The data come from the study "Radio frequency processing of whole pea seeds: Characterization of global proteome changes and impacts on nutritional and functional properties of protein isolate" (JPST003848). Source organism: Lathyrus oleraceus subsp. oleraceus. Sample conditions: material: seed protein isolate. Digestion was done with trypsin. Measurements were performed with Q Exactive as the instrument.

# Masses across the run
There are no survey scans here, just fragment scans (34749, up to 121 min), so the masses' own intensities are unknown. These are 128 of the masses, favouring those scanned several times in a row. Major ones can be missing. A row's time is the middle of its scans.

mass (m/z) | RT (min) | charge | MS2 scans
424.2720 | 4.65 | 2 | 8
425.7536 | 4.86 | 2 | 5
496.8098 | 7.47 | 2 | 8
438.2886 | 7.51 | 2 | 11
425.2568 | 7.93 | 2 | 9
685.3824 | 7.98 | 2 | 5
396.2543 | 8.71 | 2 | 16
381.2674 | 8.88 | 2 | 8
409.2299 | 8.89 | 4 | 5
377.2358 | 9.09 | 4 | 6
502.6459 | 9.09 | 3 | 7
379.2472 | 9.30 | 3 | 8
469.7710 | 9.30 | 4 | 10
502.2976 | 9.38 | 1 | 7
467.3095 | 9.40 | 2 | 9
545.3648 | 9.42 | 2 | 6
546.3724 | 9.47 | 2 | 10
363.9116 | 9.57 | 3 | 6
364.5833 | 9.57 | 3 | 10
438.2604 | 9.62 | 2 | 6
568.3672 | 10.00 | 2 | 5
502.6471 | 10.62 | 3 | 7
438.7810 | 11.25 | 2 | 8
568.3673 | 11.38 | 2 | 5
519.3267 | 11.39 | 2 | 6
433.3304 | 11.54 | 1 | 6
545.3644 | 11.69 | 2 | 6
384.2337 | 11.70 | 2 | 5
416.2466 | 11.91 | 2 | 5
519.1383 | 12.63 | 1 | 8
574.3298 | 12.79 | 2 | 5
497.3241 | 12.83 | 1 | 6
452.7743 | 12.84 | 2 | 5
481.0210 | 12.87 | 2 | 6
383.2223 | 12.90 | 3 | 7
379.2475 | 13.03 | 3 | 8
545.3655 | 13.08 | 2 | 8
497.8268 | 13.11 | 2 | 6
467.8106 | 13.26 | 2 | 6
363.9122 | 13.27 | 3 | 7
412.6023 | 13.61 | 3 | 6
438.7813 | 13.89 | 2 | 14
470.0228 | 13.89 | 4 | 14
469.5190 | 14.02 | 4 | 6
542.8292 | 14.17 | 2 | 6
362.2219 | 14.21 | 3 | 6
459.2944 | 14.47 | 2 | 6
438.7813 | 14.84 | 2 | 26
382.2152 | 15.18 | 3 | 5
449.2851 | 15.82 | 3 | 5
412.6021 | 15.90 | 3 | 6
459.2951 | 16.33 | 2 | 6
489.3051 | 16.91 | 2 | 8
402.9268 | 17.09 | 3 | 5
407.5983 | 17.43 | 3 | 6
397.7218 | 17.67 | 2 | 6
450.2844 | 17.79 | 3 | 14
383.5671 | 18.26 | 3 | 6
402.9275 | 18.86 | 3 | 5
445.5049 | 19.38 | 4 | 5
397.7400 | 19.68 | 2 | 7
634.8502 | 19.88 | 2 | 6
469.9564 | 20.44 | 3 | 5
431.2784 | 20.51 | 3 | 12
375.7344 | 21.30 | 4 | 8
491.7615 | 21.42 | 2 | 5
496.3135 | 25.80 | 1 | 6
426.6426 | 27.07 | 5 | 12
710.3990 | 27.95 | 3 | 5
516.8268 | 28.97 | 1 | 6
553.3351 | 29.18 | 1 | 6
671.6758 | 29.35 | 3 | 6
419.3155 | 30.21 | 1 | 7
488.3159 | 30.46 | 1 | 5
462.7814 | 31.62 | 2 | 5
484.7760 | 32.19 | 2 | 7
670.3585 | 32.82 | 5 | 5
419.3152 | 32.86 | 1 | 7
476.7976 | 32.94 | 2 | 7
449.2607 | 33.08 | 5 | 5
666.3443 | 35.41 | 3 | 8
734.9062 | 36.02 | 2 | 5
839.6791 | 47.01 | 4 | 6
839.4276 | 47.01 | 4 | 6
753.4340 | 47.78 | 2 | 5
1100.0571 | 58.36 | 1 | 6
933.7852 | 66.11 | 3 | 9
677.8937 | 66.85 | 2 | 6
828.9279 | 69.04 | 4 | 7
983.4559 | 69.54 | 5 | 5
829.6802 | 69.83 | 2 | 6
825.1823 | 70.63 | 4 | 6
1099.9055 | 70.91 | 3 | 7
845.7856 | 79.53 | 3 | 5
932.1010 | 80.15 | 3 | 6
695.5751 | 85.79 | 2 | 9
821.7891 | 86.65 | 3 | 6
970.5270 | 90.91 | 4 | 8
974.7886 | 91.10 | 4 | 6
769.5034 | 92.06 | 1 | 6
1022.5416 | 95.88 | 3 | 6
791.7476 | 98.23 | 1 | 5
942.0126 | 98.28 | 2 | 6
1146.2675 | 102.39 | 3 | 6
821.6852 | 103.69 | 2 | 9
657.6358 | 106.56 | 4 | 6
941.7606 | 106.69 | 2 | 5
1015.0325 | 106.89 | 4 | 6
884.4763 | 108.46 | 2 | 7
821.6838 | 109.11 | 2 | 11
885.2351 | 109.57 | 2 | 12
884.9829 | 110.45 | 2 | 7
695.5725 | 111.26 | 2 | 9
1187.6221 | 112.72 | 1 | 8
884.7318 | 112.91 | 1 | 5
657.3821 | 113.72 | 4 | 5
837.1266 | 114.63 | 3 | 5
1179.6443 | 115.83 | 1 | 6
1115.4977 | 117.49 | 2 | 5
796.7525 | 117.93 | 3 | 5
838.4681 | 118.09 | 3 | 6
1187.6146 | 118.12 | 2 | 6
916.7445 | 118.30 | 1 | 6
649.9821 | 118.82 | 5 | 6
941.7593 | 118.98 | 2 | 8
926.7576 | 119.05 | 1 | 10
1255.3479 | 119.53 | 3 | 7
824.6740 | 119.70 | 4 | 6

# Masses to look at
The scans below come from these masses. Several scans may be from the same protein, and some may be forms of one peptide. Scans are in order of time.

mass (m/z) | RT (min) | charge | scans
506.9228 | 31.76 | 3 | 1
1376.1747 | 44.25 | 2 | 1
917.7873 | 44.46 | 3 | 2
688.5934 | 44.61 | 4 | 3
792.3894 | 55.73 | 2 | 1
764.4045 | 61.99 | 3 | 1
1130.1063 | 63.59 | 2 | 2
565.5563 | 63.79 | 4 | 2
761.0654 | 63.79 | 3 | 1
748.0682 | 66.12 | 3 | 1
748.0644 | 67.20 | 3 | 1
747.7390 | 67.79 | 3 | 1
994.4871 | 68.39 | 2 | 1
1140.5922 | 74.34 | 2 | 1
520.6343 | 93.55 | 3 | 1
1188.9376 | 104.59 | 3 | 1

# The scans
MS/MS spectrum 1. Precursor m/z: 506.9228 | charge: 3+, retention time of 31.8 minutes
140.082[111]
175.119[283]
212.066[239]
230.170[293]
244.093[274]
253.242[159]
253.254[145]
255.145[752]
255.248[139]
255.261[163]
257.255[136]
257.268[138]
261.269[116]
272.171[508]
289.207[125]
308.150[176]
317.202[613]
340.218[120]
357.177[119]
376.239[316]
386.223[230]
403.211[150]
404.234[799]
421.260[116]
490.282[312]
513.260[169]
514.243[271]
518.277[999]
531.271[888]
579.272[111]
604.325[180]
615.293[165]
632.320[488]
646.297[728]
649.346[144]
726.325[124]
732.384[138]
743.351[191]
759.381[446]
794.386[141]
Assigned peaks:
518.277  b3
531.271  y4
404.234  b2
255.145  y2-NH3
646.297  y5
317.202  b1
272.171  y2
632.320  b4
759.381  y6
376.239  a2
490.282  a3
230.170  cleaved tag
175.119  y1
244.093  DQ internal
514.243  y4-NH3
386.223  b2-H2O
743.351  b5-NH3
604.325  a4
513.260  y4-H2O
615.293  b4-NH3
403.211  y3
289.207  a1
357.177  QLD internal
Top candidate: [TMT6plex]-SSNNQLDQMPR, almost certain, 99%
From: Legumin A (LEGA, P02857) (or a close relative)

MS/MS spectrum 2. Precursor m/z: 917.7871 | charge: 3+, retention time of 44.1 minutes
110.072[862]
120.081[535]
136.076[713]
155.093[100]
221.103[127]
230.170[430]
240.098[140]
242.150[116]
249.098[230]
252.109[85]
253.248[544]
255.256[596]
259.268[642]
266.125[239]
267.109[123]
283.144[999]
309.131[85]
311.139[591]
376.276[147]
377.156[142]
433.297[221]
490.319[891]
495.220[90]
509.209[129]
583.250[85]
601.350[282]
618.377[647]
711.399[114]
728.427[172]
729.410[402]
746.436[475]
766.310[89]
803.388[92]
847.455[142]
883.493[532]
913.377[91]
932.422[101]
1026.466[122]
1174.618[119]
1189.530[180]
Assigned peaks:
283.144  a2
490.319  y3
110.072  Imm-H
136.076  Imm-Y
618.377  y4
311.139  b2
120.081  Imm-F
883.493  y6
746.436  y5
230.170  cleaved tag
729.410  y5-NH3
601.350  y4-NH3
266.125  QH internal
249.098  HE-H2O internal
433.297  y2
1189.530  b10
376.276  y1
509.209  NHEQ internal
267.109  HE internal
1174.618  y8
242.150  LQ internal
932.422  b8
803.388  b7
252.109  NH internal
309.131  GNH internal
Top candidate: FYLAGNHEQEFLQYQHQQGGK[TMT6plex], almost certain, 99%
From: Legumin A (LEGA, P02857)

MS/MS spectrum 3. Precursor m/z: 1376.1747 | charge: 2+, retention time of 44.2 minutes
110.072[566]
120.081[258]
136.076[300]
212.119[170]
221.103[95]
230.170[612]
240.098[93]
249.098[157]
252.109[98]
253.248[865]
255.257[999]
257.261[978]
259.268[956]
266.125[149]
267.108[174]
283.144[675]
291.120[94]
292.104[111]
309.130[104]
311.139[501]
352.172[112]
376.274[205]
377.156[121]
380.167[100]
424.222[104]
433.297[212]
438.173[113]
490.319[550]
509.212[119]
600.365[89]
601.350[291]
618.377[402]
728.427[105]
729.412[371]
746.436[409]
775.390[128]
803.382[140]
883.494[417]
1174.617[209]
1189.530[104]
The same neutral mass as scan 2, at another charge and at about the same time. Shared peaks include that scan's b10, y1, y2, y3, y4, y5, y6 and y8.
Assigned peaks:
283.144  a2
230.170  cleaved tag
110.072  Imm-H
490.319  y3
311.139  b2
883.494  y6
746.436  y5
618.377  y4
729.412  y5-NH3
136.076  Imm-Y
601.350  y4-NH3
120.081  Imm-F
433.297  y2
1174.617  y8
376.274  y1
267.108  HE internal
249.098  HE-H2O internal
266.125  QH internal
803.382  b7
775.390  a7
509.212  NHEQ internal
438.173  GNHE internal
424.222  b3
309.130  GNH internal
1189.530  b10
380.167  AGNH internal
252.109  NH internal
600.365  y4-H2O
Top candidate: FYLAGNHEQEFLQYQHQQGGK[TMT6plex], almost certain, 99%
From: Legumin A (LEGA, P02857)

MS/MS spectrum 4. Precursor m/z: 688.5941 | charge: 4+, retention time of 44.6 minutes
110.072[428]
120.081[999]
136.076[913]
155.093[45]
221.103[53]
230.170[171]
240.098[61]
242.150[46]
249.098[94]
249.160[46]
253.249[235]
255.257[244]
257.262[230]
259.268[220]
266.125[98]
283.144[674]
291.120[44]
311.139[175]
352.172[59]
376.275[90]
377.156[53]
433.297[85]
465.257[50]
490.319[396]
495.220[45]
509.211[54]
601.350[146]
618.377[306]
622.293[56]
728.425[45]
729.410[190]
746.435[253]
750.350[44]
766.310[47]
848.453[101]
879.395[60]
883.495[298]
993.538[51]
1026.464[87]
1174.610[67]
Same neutral mass as scan 2, in a different charge state and at about the same time. Shared peaks include scan 2's b2, y1, y2, y3, y4, y5, y6 and y8.
Assigned peaks:
120.081  Imm-F
136.076  Imm-Y
283.144  a2
110.072  Imm-H
490.319  y3
618.377  y4
883.495  y6
746.435  y5
729.410  y5-NH3
311.139  b2
230.170  cleaved tag
601.350  y4-NH3
266.125  QH internal
376.275  y1
433.297  y2
1174.610  y8
509.211  NHEQ internal
242.150  LQ internal
Top candidate: FYLAGNHEQEFLQYQHQQGGK[TMT6plex], highly likely, 90%
From: Legumin A (LEGA, P02857)

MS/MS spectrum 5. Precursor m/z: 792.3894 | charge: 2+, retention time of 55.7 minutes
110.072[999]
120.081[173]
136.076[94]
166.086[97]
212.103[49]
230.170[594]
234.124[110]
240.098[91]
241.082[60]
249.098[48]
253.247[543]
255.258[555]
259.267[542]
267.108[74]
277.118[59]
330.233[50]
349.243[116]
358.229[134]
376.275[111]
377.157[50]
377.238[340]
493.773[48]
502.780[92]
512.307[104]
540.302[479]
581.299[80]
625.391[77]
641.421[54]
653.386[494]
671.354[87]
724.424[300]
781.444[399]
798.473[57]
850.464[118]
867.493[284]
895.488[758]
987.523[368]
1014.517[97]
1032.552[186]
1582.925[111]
Assigned peaks:
110.072  Imm-H
895.488  b6
230.170  cleaved tag
653.386  b3
540.302  b2
781.444  b5
377.238  b1
724.424  b4
867.493  a6
1032.552  b7
120.081  Imm-F
349.243  a1
512.307  a2
166.086  y1
136.076  Imm-Y
581.299  b8 2+
625.391  a3
267.108  HE internal
277.118  y2-H2O
249.098  HE-H2O internal
Top candidate: [TMT6plex]-FYLAGNHEQEF, almost certain, 99%
From: Legumin A (LEGA, P02857) (or a close relative)

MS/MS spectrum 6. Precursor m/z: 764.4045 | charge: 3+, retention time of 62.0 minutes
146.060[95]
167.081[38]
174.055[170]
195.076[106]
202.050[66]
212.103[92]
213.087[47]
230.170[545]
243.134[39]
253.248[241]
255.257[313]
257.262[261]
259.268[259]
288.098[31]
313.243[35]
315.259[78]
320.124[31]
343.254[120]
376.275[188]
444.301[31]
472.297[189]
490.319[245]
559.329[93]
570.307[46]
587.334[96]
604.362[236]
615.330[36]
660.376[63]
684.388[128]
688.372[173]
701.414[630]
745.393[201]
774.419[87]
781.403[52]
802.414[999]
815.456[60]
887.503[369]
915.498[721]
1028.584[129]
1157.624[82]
Assigned peaks:
802.414  b6
915.498  b7
701.414  y4
230.170  cleaved tag
887.503  a7
490.319  y2
604.362  y3
745.393  b5
472.297  b2
376.275  y1
688.372  b4
1028.584  b8
684.388  y4-NH3
343.254  b1
587.334  y3-NH3
559.329  b3
212.103  NP internal
774.419  a6
1157.624  b9
315.259  a1
660.376  a4
815.456  y5
243.134  IE internal
444.301  a2
320.124  TW[Dioxidation] internal
Top candidate: [TMT6plex]-IESEGGLIETW[Dioxidation]NPNNK[TMT6plex], highly likely, 90%
From: Legumin A (LEGA, P02857) (or a close relative)

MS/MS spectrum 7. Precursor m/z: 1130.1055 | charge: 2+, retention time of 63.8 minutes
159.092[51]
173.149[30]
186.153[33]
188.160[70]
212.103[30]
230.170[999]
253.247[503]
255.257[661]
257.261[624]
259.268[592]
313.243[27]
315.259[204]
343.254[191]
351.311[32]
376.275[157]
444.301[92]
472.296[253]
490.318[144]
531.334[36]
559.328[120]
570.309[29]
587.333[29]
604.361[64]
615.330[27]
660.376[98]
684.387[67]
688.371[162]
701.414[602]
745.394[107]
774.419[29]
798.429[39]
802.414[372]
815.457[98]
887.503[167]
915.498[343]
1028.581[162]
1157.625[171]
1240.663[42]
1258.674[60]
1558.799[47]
Compared with scan 6, the neutral mass is about 32.00 Da lighter. Shared peaks include that scan's b7, b8, b9, y1, y2, y3, y4 and y5.
Assigned peaks:
230.170  cleaved tag
701.414  y4
802.414  b6
915.498  b7
472.296  b2
315.259  a1
343.254  b1
1157.625  b9
887.503  a7
1028.581  b8
688.371  b4
376.275  y1
490.318  y2
559.328  b3
745.394  b5
815.457  y5
660.376  a4
444.301  a2
684.387  y4-NH3
604.361  y3
1258.674  b10
159.092  Imm-W
1558.799  b12
1240.663  b10-H2O
798.429  y5-NH3
531.334  a3
212.103  NP internal
774.419  a6
587.333  y3-NH3
Top candidate: [TMT6plex]-IESEGGLIETWNPNNK[TMT6plex], almost certain, 99%
From: Legumin A (LEGA, P02857) (or a close relative)

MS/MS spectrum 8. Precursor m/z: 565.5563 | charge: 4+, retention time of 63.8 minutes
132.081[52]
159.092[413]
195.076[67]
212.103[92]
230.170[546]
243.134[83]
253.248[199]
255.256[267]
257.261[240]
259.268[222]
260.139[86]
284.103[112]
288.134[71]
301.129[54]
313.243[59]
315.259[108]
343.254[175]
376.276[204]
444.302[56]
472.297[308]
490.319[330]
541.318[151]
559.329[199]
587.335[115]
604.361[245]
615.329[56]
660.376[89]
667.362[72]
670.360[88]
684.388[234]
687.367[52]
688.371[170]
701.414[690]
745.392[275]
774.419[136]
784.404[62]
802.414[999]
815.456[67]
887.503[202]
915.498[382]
Same neutral mass as scan 7, in a different charge state and at about the same time. Shared peaks include that scan's b5, b6, b7, y1, y2, y3, y4 and y5.
Assigned peaks:
802.414  b6
701.414  y4
230.170  cleaved tag
159.092  Imm-W
915.498  b7
490.319  y2
472.297  b2
745.392  b5
604.361  y3
684.388  y4-NH3
376.276  y1
887.503  a7
559.329  b3
343.254  b1
688.371  b4
541.318  b3-H2O
774.419  a6
587.335  y3-NH3
315.259  a1
212.103  NP internal
660.376  a4
670.360  b4-H2O
260.139  TW-CO internal
243.134  IE internal
288.134  TW internal
815.456  y5
784.404  b6-H2O
444.302  a2
301.129  WN internal
Top candidate: [TMT6plex]-IESEGGLIETWNPNNK[TMT6plex], almost certain, 99%
From: Legumin A (LEGA, P02857) (or a close relative)

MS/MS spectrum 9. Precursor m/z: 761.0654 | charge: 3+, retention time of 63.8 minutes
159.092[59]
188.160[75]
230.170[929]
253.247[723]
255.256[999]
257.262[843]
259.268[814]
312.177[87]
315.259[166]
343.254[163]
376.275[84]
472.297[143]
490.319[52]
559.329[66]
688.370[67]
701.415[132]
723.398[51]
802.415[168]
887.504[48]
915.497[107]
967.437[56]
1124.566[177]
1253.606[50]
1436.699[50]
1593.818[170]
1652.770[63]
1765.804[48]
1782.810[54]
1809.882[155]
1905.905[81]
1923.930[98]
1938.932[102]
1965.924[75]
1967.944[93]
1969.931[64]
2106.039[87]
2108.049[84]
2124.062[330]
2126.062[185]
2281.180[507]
Relative to scan 7, this peptide measures about 21.98 Da heavier. Shared peaks include scan 7's b2, b3, b4, b6, b7, y1, y2 and y4.
Assigned peaks:
230.170  cleaved tag
2281.180  p
1593.818  y12
802.415  b6
315.259  a1
343.254  b1
1809.882  y14
472.297  b2
701.415  y4
915.497  b7
1938.932  y15
376.275  y1
1905.905  b15
688.370  b4
559.329  b3
159.092  Imm-W
490.319  y2
1253.606  y8
887.504  a7
Top candidate: [TMT6plex]-IESEGGLIETWNPNNK[TMT6plex] with a sodium ion in place of a proton (+21.982 Da) (unlocalised), highly likely, 90%
From: Legumin A (LEGA, P02857) (or a close relative)

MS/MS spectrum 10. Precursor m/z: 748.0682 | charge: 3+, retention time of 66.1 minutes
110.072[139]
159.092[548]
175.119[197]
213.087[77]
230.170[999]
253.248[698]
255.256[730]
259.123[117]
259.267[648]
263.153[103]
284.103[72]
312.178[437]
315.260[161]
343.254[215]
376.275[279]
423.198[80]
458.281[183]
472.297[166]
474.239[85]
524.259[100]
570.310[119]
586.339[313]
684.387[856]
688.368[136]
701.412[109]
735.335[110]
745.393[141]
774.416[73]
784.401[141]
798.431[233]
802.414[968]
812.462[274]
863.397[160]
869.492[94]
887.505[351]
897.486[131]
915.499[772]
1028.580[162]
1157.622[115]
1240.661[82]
Assigned peaks:
230.170  cleaved tag
802.414  b6
684.387  y4
915.499  b7
159.092  Imm-W
887.505  a7
376.275  y1
798.431  y5
343.254  b1
472.297  b2
1028.580  b8
315.260  a1
745.393  b5
784.401  b6-H2O
688.368  b4
897.486  b7-H2O
570.310  y3-NH3
1157.622  b9
1240.661  b10-H2O
774.416  a6
Top candidate: [TMT6plex]-IESEGGLIETWNPN[Ammonia-loss]NK[TMT6plex], less likely, 35% or [TMT6plex]-IESEGGLIETWNPNN[Ammonia-loss]K[TMT6plex], less likely, 35%
These differ only in where the modification sits.
From: Legumin A (LEGA, P02857) (or a close relative), if the peptide is right

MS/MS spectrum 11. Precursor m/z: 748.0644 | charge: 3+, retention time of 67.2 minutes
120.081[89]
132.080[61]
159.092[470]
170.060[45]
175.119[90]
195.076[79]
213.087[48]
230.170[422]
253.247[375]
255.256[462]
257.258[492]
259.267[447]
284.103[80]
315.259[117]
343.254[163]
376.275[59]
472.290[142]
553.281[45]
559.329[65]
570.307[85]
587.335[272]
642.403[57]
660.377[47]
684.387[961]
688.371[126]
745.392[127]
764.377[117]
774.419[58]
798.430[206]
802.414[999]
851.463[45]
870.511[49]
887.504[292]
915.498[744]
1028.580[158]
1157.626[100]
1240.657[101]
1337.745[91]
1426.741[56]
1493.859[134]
Assigned peaks:
802.414  b6
684.387  y4
915.498  b7
159.092  Imm-W
230.170  cleaved tag
887.504  a7
587.335  y3
798.430  y5
343.254  b1
1028.580  b8
745.392  b5
688.371  b4
315.259  a1
1240.657  b10-H2O
1157.626  b9
570.307  y3-NH3
195.076  PN[Ammonia-loss] internal
559.329  b3
376.275  y1
774.419  a6
1426.741  b11-H2O
660.377  a4
Top candidate: [TMT6plex]-IESEGGLIETWNPN[Ammonia-loss]NK[TMT6plex], less likely, 35% or [TMT6plex]-IESEGGLIETWNPNN[Ammonia-loss]K[TMT6plex], less likely, 35%
These differ only in where the modification sits.
From: Legumin A (LEGA, P02857) (or a close relative), if the peptide is right

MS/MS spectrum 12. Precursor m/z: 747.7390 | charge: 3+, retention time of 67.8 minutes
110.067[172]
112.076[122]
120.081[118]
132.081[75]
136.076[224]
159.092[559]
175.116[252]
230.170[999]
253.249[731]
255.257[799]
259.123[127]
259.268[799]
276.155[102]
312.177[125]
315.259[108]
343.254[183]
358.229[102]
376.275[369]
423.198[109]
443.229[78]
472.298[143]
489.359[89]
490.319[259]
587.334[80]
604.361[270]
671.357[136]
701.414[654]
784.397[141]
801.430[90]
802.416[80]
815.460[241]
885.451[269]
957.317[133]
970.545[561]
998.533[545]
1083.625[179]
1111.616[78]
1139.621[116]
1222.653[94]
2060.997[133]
Assigned peaks:
230.170  cleaved tag
701.414  y4
159.092  Imm-W
376.275  y1
604.361  y3
885.451  y14 2+
490.319  y2
815.460  y5
343.254  b1
472.298  b2
784.397  b6
1139.621  b9
315.259  a1
1222.653  b10-H2O
587.334  y3-NH3
1111.616  a9
Top candidate: [TMT6plex]-IES[Dehydrated]EGGLIETWNPNNK[TMT6plex], less likely, 30% or [TMT6plex]-IESEGGLIE[Dehydrated]TWNPNNK[TMT6plex], less likely, 25% or [TMT6plex]-IESE[Dehydrated]GGLIETWNPNNK[TMT6plex], less likely, 20% or [TMT6plex]-IESEGGLIET[Dehydrated]WNPNNK[TMT6plex], less likely, 10%
These differ only in where the modification sits.
From: Legumin A (LEGA, P02857) (or a close relative)

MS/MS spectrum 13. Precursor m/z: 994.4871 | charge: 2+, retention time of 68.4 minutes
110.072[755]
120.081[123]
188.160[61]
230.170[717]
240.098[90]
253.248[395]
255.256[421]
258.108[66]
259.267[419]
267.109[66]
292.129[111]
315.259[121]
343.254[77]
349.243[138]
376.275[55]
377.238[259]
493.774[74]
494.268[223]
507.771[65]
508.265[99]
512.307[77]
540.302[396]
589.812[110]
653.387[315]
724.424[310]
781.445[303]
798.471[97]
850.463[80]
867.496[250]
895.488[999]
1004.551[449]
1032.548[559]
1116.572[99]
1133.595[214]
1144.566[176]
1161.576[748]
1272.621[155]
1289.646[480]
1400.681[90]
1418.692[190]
Relative to scan 5, this peptide measures about 404.20 Da heavier. Shared peaks include scan 5's b1, b2, b3, b4, b5, b6 and b7.
Assigned peaks:
895.488  b6
110.072  Imm-H
230.170  cleaved tag
1032.548  b7
1289.646  b9
1004.551  a7
540.302  b2
653.387  b3
724.424  b4
781.445  b5
377.238  b1
867.496  a6
1418.692  b10
1144.566  b8-NH3
1272.621  b9-NH3
349.243  a1
120.081  Imm-F
292.129  y2-H2O
508.265  b7-NH3 2+
240.098  EQ-H2O internal
1400.681  b10-H2O
512.307  a2
258.108  EQ internal
267.109  HE internal
507.771  b7-H2O 2+
Top candidate: [TMT6plex]-FYLAGNHEQEFLQY, almost certain, 99%
From: Legumin A (LEGA, P02857)

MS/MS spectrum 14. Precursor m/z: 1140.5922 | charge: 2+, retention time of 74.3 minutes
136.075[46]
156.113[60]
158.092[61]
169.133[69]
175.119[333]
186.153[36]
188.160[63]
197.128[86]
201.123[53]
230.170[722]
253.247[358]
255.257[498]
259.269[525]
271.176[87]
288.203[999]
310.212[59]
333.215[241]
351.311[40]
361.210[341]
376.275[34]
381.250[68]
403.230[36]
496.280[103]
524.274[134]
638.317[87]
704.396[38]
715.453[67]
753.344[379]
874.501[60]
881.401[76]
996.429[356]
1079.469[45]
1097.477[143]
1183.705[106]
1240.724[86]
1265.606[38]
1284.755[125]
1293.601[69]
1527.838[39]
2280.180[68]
Assigned peaks:
288.203  y2
230.170  cleaved tag
753.344  b4
996.429  b6
361.210  b1
175.119  y1
333.215  a1
1097.477  b7
524.274  b2
1284.755  y12
1183.705  y11
496.280  a2
638.317  b3
271.176  y2-NH3
197.128  PV internal
881.401  b5
1293.601  b9
169.133  PV-CO internal
381.250  PVIA internal
2280.180  p
158.092  y1-NH3
874.501  y8
310.212  PVI internal
201.123  SL internal
136.075  Imm-Y
1079.469  b7-H2O
1527.838  y14
704.396  y6
1265.606  a9
403.230  y3
Top candidate: [TMT6plex]-MYNDQDTPVIAVSLTDIR, almost certain, 99%
From: Legumin A (LEGA, P02857) (or a close relative)

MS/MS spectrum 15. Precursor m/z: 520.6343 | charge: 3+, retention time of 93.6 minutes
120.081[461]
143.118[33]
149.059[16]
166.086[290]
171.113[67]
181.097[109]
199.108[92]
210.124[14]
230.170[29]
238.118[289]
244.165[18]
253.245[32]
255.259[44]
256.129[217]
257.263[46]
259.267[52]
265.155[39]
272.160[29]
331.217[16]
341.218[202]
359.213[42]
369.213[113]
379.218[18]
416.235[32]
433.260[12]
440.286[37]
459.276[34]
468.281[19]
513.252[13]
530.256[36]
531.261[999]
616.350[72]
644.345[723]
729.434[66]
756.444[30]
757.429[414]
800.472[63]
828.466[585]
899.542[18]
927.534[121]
Assigned peaks:
531.261  b3
644.345  b4
828.466  b6
120.081  Imm-F
757.429  b5
166.086  y1
238.118  PTG-H2O internal
256.129  PTG internal
927.534  b7
369.213  AVPT internal
181.097  PT-H2O internal
199.108  PT internal
616.350  a4
171.113  AV internal
729.434  a5
800.472  a6
359.213  b1
265.155  y2
143.118  AV-CO internal
416.235  b2
230.170  cleaved tag
272.160  TGI internal
468.281  PTGIV internal
899.542  a7
331.217  a1
513.252  b3-H2O
Top candidate: [TMT6plex]-EGDIIAVPTGIVF, almost certain, 99%
From: Legumin A (LEGA, P02857) (or a close relative)

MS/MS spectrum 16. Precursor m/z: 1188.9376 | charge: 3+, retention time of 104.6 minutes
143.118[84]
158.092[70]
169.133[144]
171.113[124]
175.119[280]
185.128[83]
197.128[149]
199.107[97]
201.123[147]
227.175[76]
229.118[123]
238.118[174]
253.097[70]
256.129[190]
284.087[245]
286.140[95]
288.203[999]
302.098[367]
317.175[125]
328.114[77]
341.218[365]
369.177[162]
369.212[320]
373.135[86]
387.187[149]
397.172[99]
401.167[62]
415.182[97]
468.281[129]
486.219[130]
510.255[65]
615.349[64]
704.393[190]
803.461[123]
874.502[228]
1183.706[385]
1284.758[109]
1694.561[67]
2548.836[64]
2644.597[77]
Against scan 14, the neutral mass is about 1284.62 Da heavier. Recurring here: scan 14's y1, y2, y6, y8, y11 and y12.
Assigned peaks:
288.203  y2
1183.706  y11
302.098  b3
369.212  AVPT internal
175.119  y1
284.087  b3-H2O
874.502  y8
256.129  PTG internal
704.393  y6
238.118  PTG-H2O internal
387.187  a4
197.128  VP internal
201.123  SL internal
169.133  VP-CO internal
468.281  PTGIV internal
171.113  AV internal
229.118  DI internal
803.461  y7
1284.758  y12
397.172  b4-H2O
199.107  PT internal
415.182  b4
286.140  GDI internal
143.118  AV-CO internal
185.128  IA internal
227.175  II internal
158.092  y1-NH3
510.255  b5-H2O
615.349  PTGIVF internal
Top candidate: EGDIIAVPTGIVFWM[Oxidation]YNDQDTPVIAVSLTDIR, about even, 55% or EGDIIAVPTGIVFW[Oxidation]MYNDQDTPVIAVSLTDIR, less likely, 20% or EGDIIAVP[Oxidation]TGIVFWMYNDQDTPVIAVSLTDIR, less likely, 10%
These differ only in where the modification sits.
From: Legumin A (LEGA, P02857) (or a close relative)

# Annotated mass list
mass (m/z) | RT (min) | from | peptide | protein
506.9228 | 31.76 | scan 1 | [TMT6plex]-SSNNQLDQMPR | LEGA (or a close relative)
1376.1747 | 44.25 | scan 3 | FYLAGNHEQEFLQYQHQQGGK[TMT6plex] | LEGA
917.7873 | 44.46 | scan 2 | FYLAGNHEQEFLQYQHQQGGK[TMT6plex] | LEGA
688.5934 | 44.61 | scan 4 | FYLAGNHEQEFLQYQHQQGGK[TMT6plex] | LEGA
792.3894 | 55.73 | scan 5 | [TMT6plex]-FYLAGNHEQEF | LEGA (or a close relative)
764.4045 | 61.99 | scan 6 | [TMT6plex]-IESEGGLIETW[Dioxidation]NPNNK[TMT6plex] | LEGA (or a close relative)
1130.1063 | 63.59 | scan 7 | [TMT6plex]-IESEGGLIETWNPNNK[TMT6plex] | LEGA (or a close relative)
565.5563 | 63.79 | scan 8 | [TMT6plex]-IESEGGLIETWNPNNK[TMT6plex] | LEGA (or a close relative)
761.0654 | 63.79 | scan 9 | [TMT6plex]-IESEGGLIETWNPNNK[TMT6plex], carrying a sodium ion in place of a proton (+21.982 Da) at an undetermined site | LEGA (or a close relative)
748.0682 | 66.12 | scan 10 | [TMT6plex]-IESEGGLIETWNPN[Ammonia-loss]NK[TMT6plex] (only a guess) | LEGA (or a close relative), if the peptide is right
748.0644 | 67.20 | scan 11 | [TMT6plex]-IESEGGLIETWNPN[Ammonia-loss]NK[TMT6plex] (only a guess) | LEGA (or a close relative), if the peptide is right
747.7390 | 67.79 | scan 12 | [TMT6plex]-IES[Dehydrated]EGGLIETWNPNNK[TMT6plex] (site uncertain) | LEGA (or a close relative)
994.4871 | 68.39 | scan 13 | [TMT6plex]-FYLAGNHEQEFLQY | LEGA
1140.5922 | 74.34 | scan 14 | [TMT6plex]-MYNDQDTPVIAVSLTDIR | LEGA (or a close relative)
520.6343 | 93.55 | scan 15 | [TMT6plex]-EGDIIAVPTGIVF | LEGA (or a close relative)
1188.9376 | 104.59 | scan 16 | EGDIIAVPTGIVFWM[Oxidation]YNDQDTPVIAVSLTDIR (site uncertain) | LEGA (or a close relative)

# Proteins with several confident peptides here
- Scans 1, 2, 3, 4, 5, 6, 7, 8, 9, 12, 13, 14, 15 and 16: 8 peptides of Legumin A (LEGA, P02857). These scans cover residues 45-60, 137-179 and 181-201 of its 517 residues. 6 of the peptides could also come from a close relative. Scans 10 and 11 may belong here too.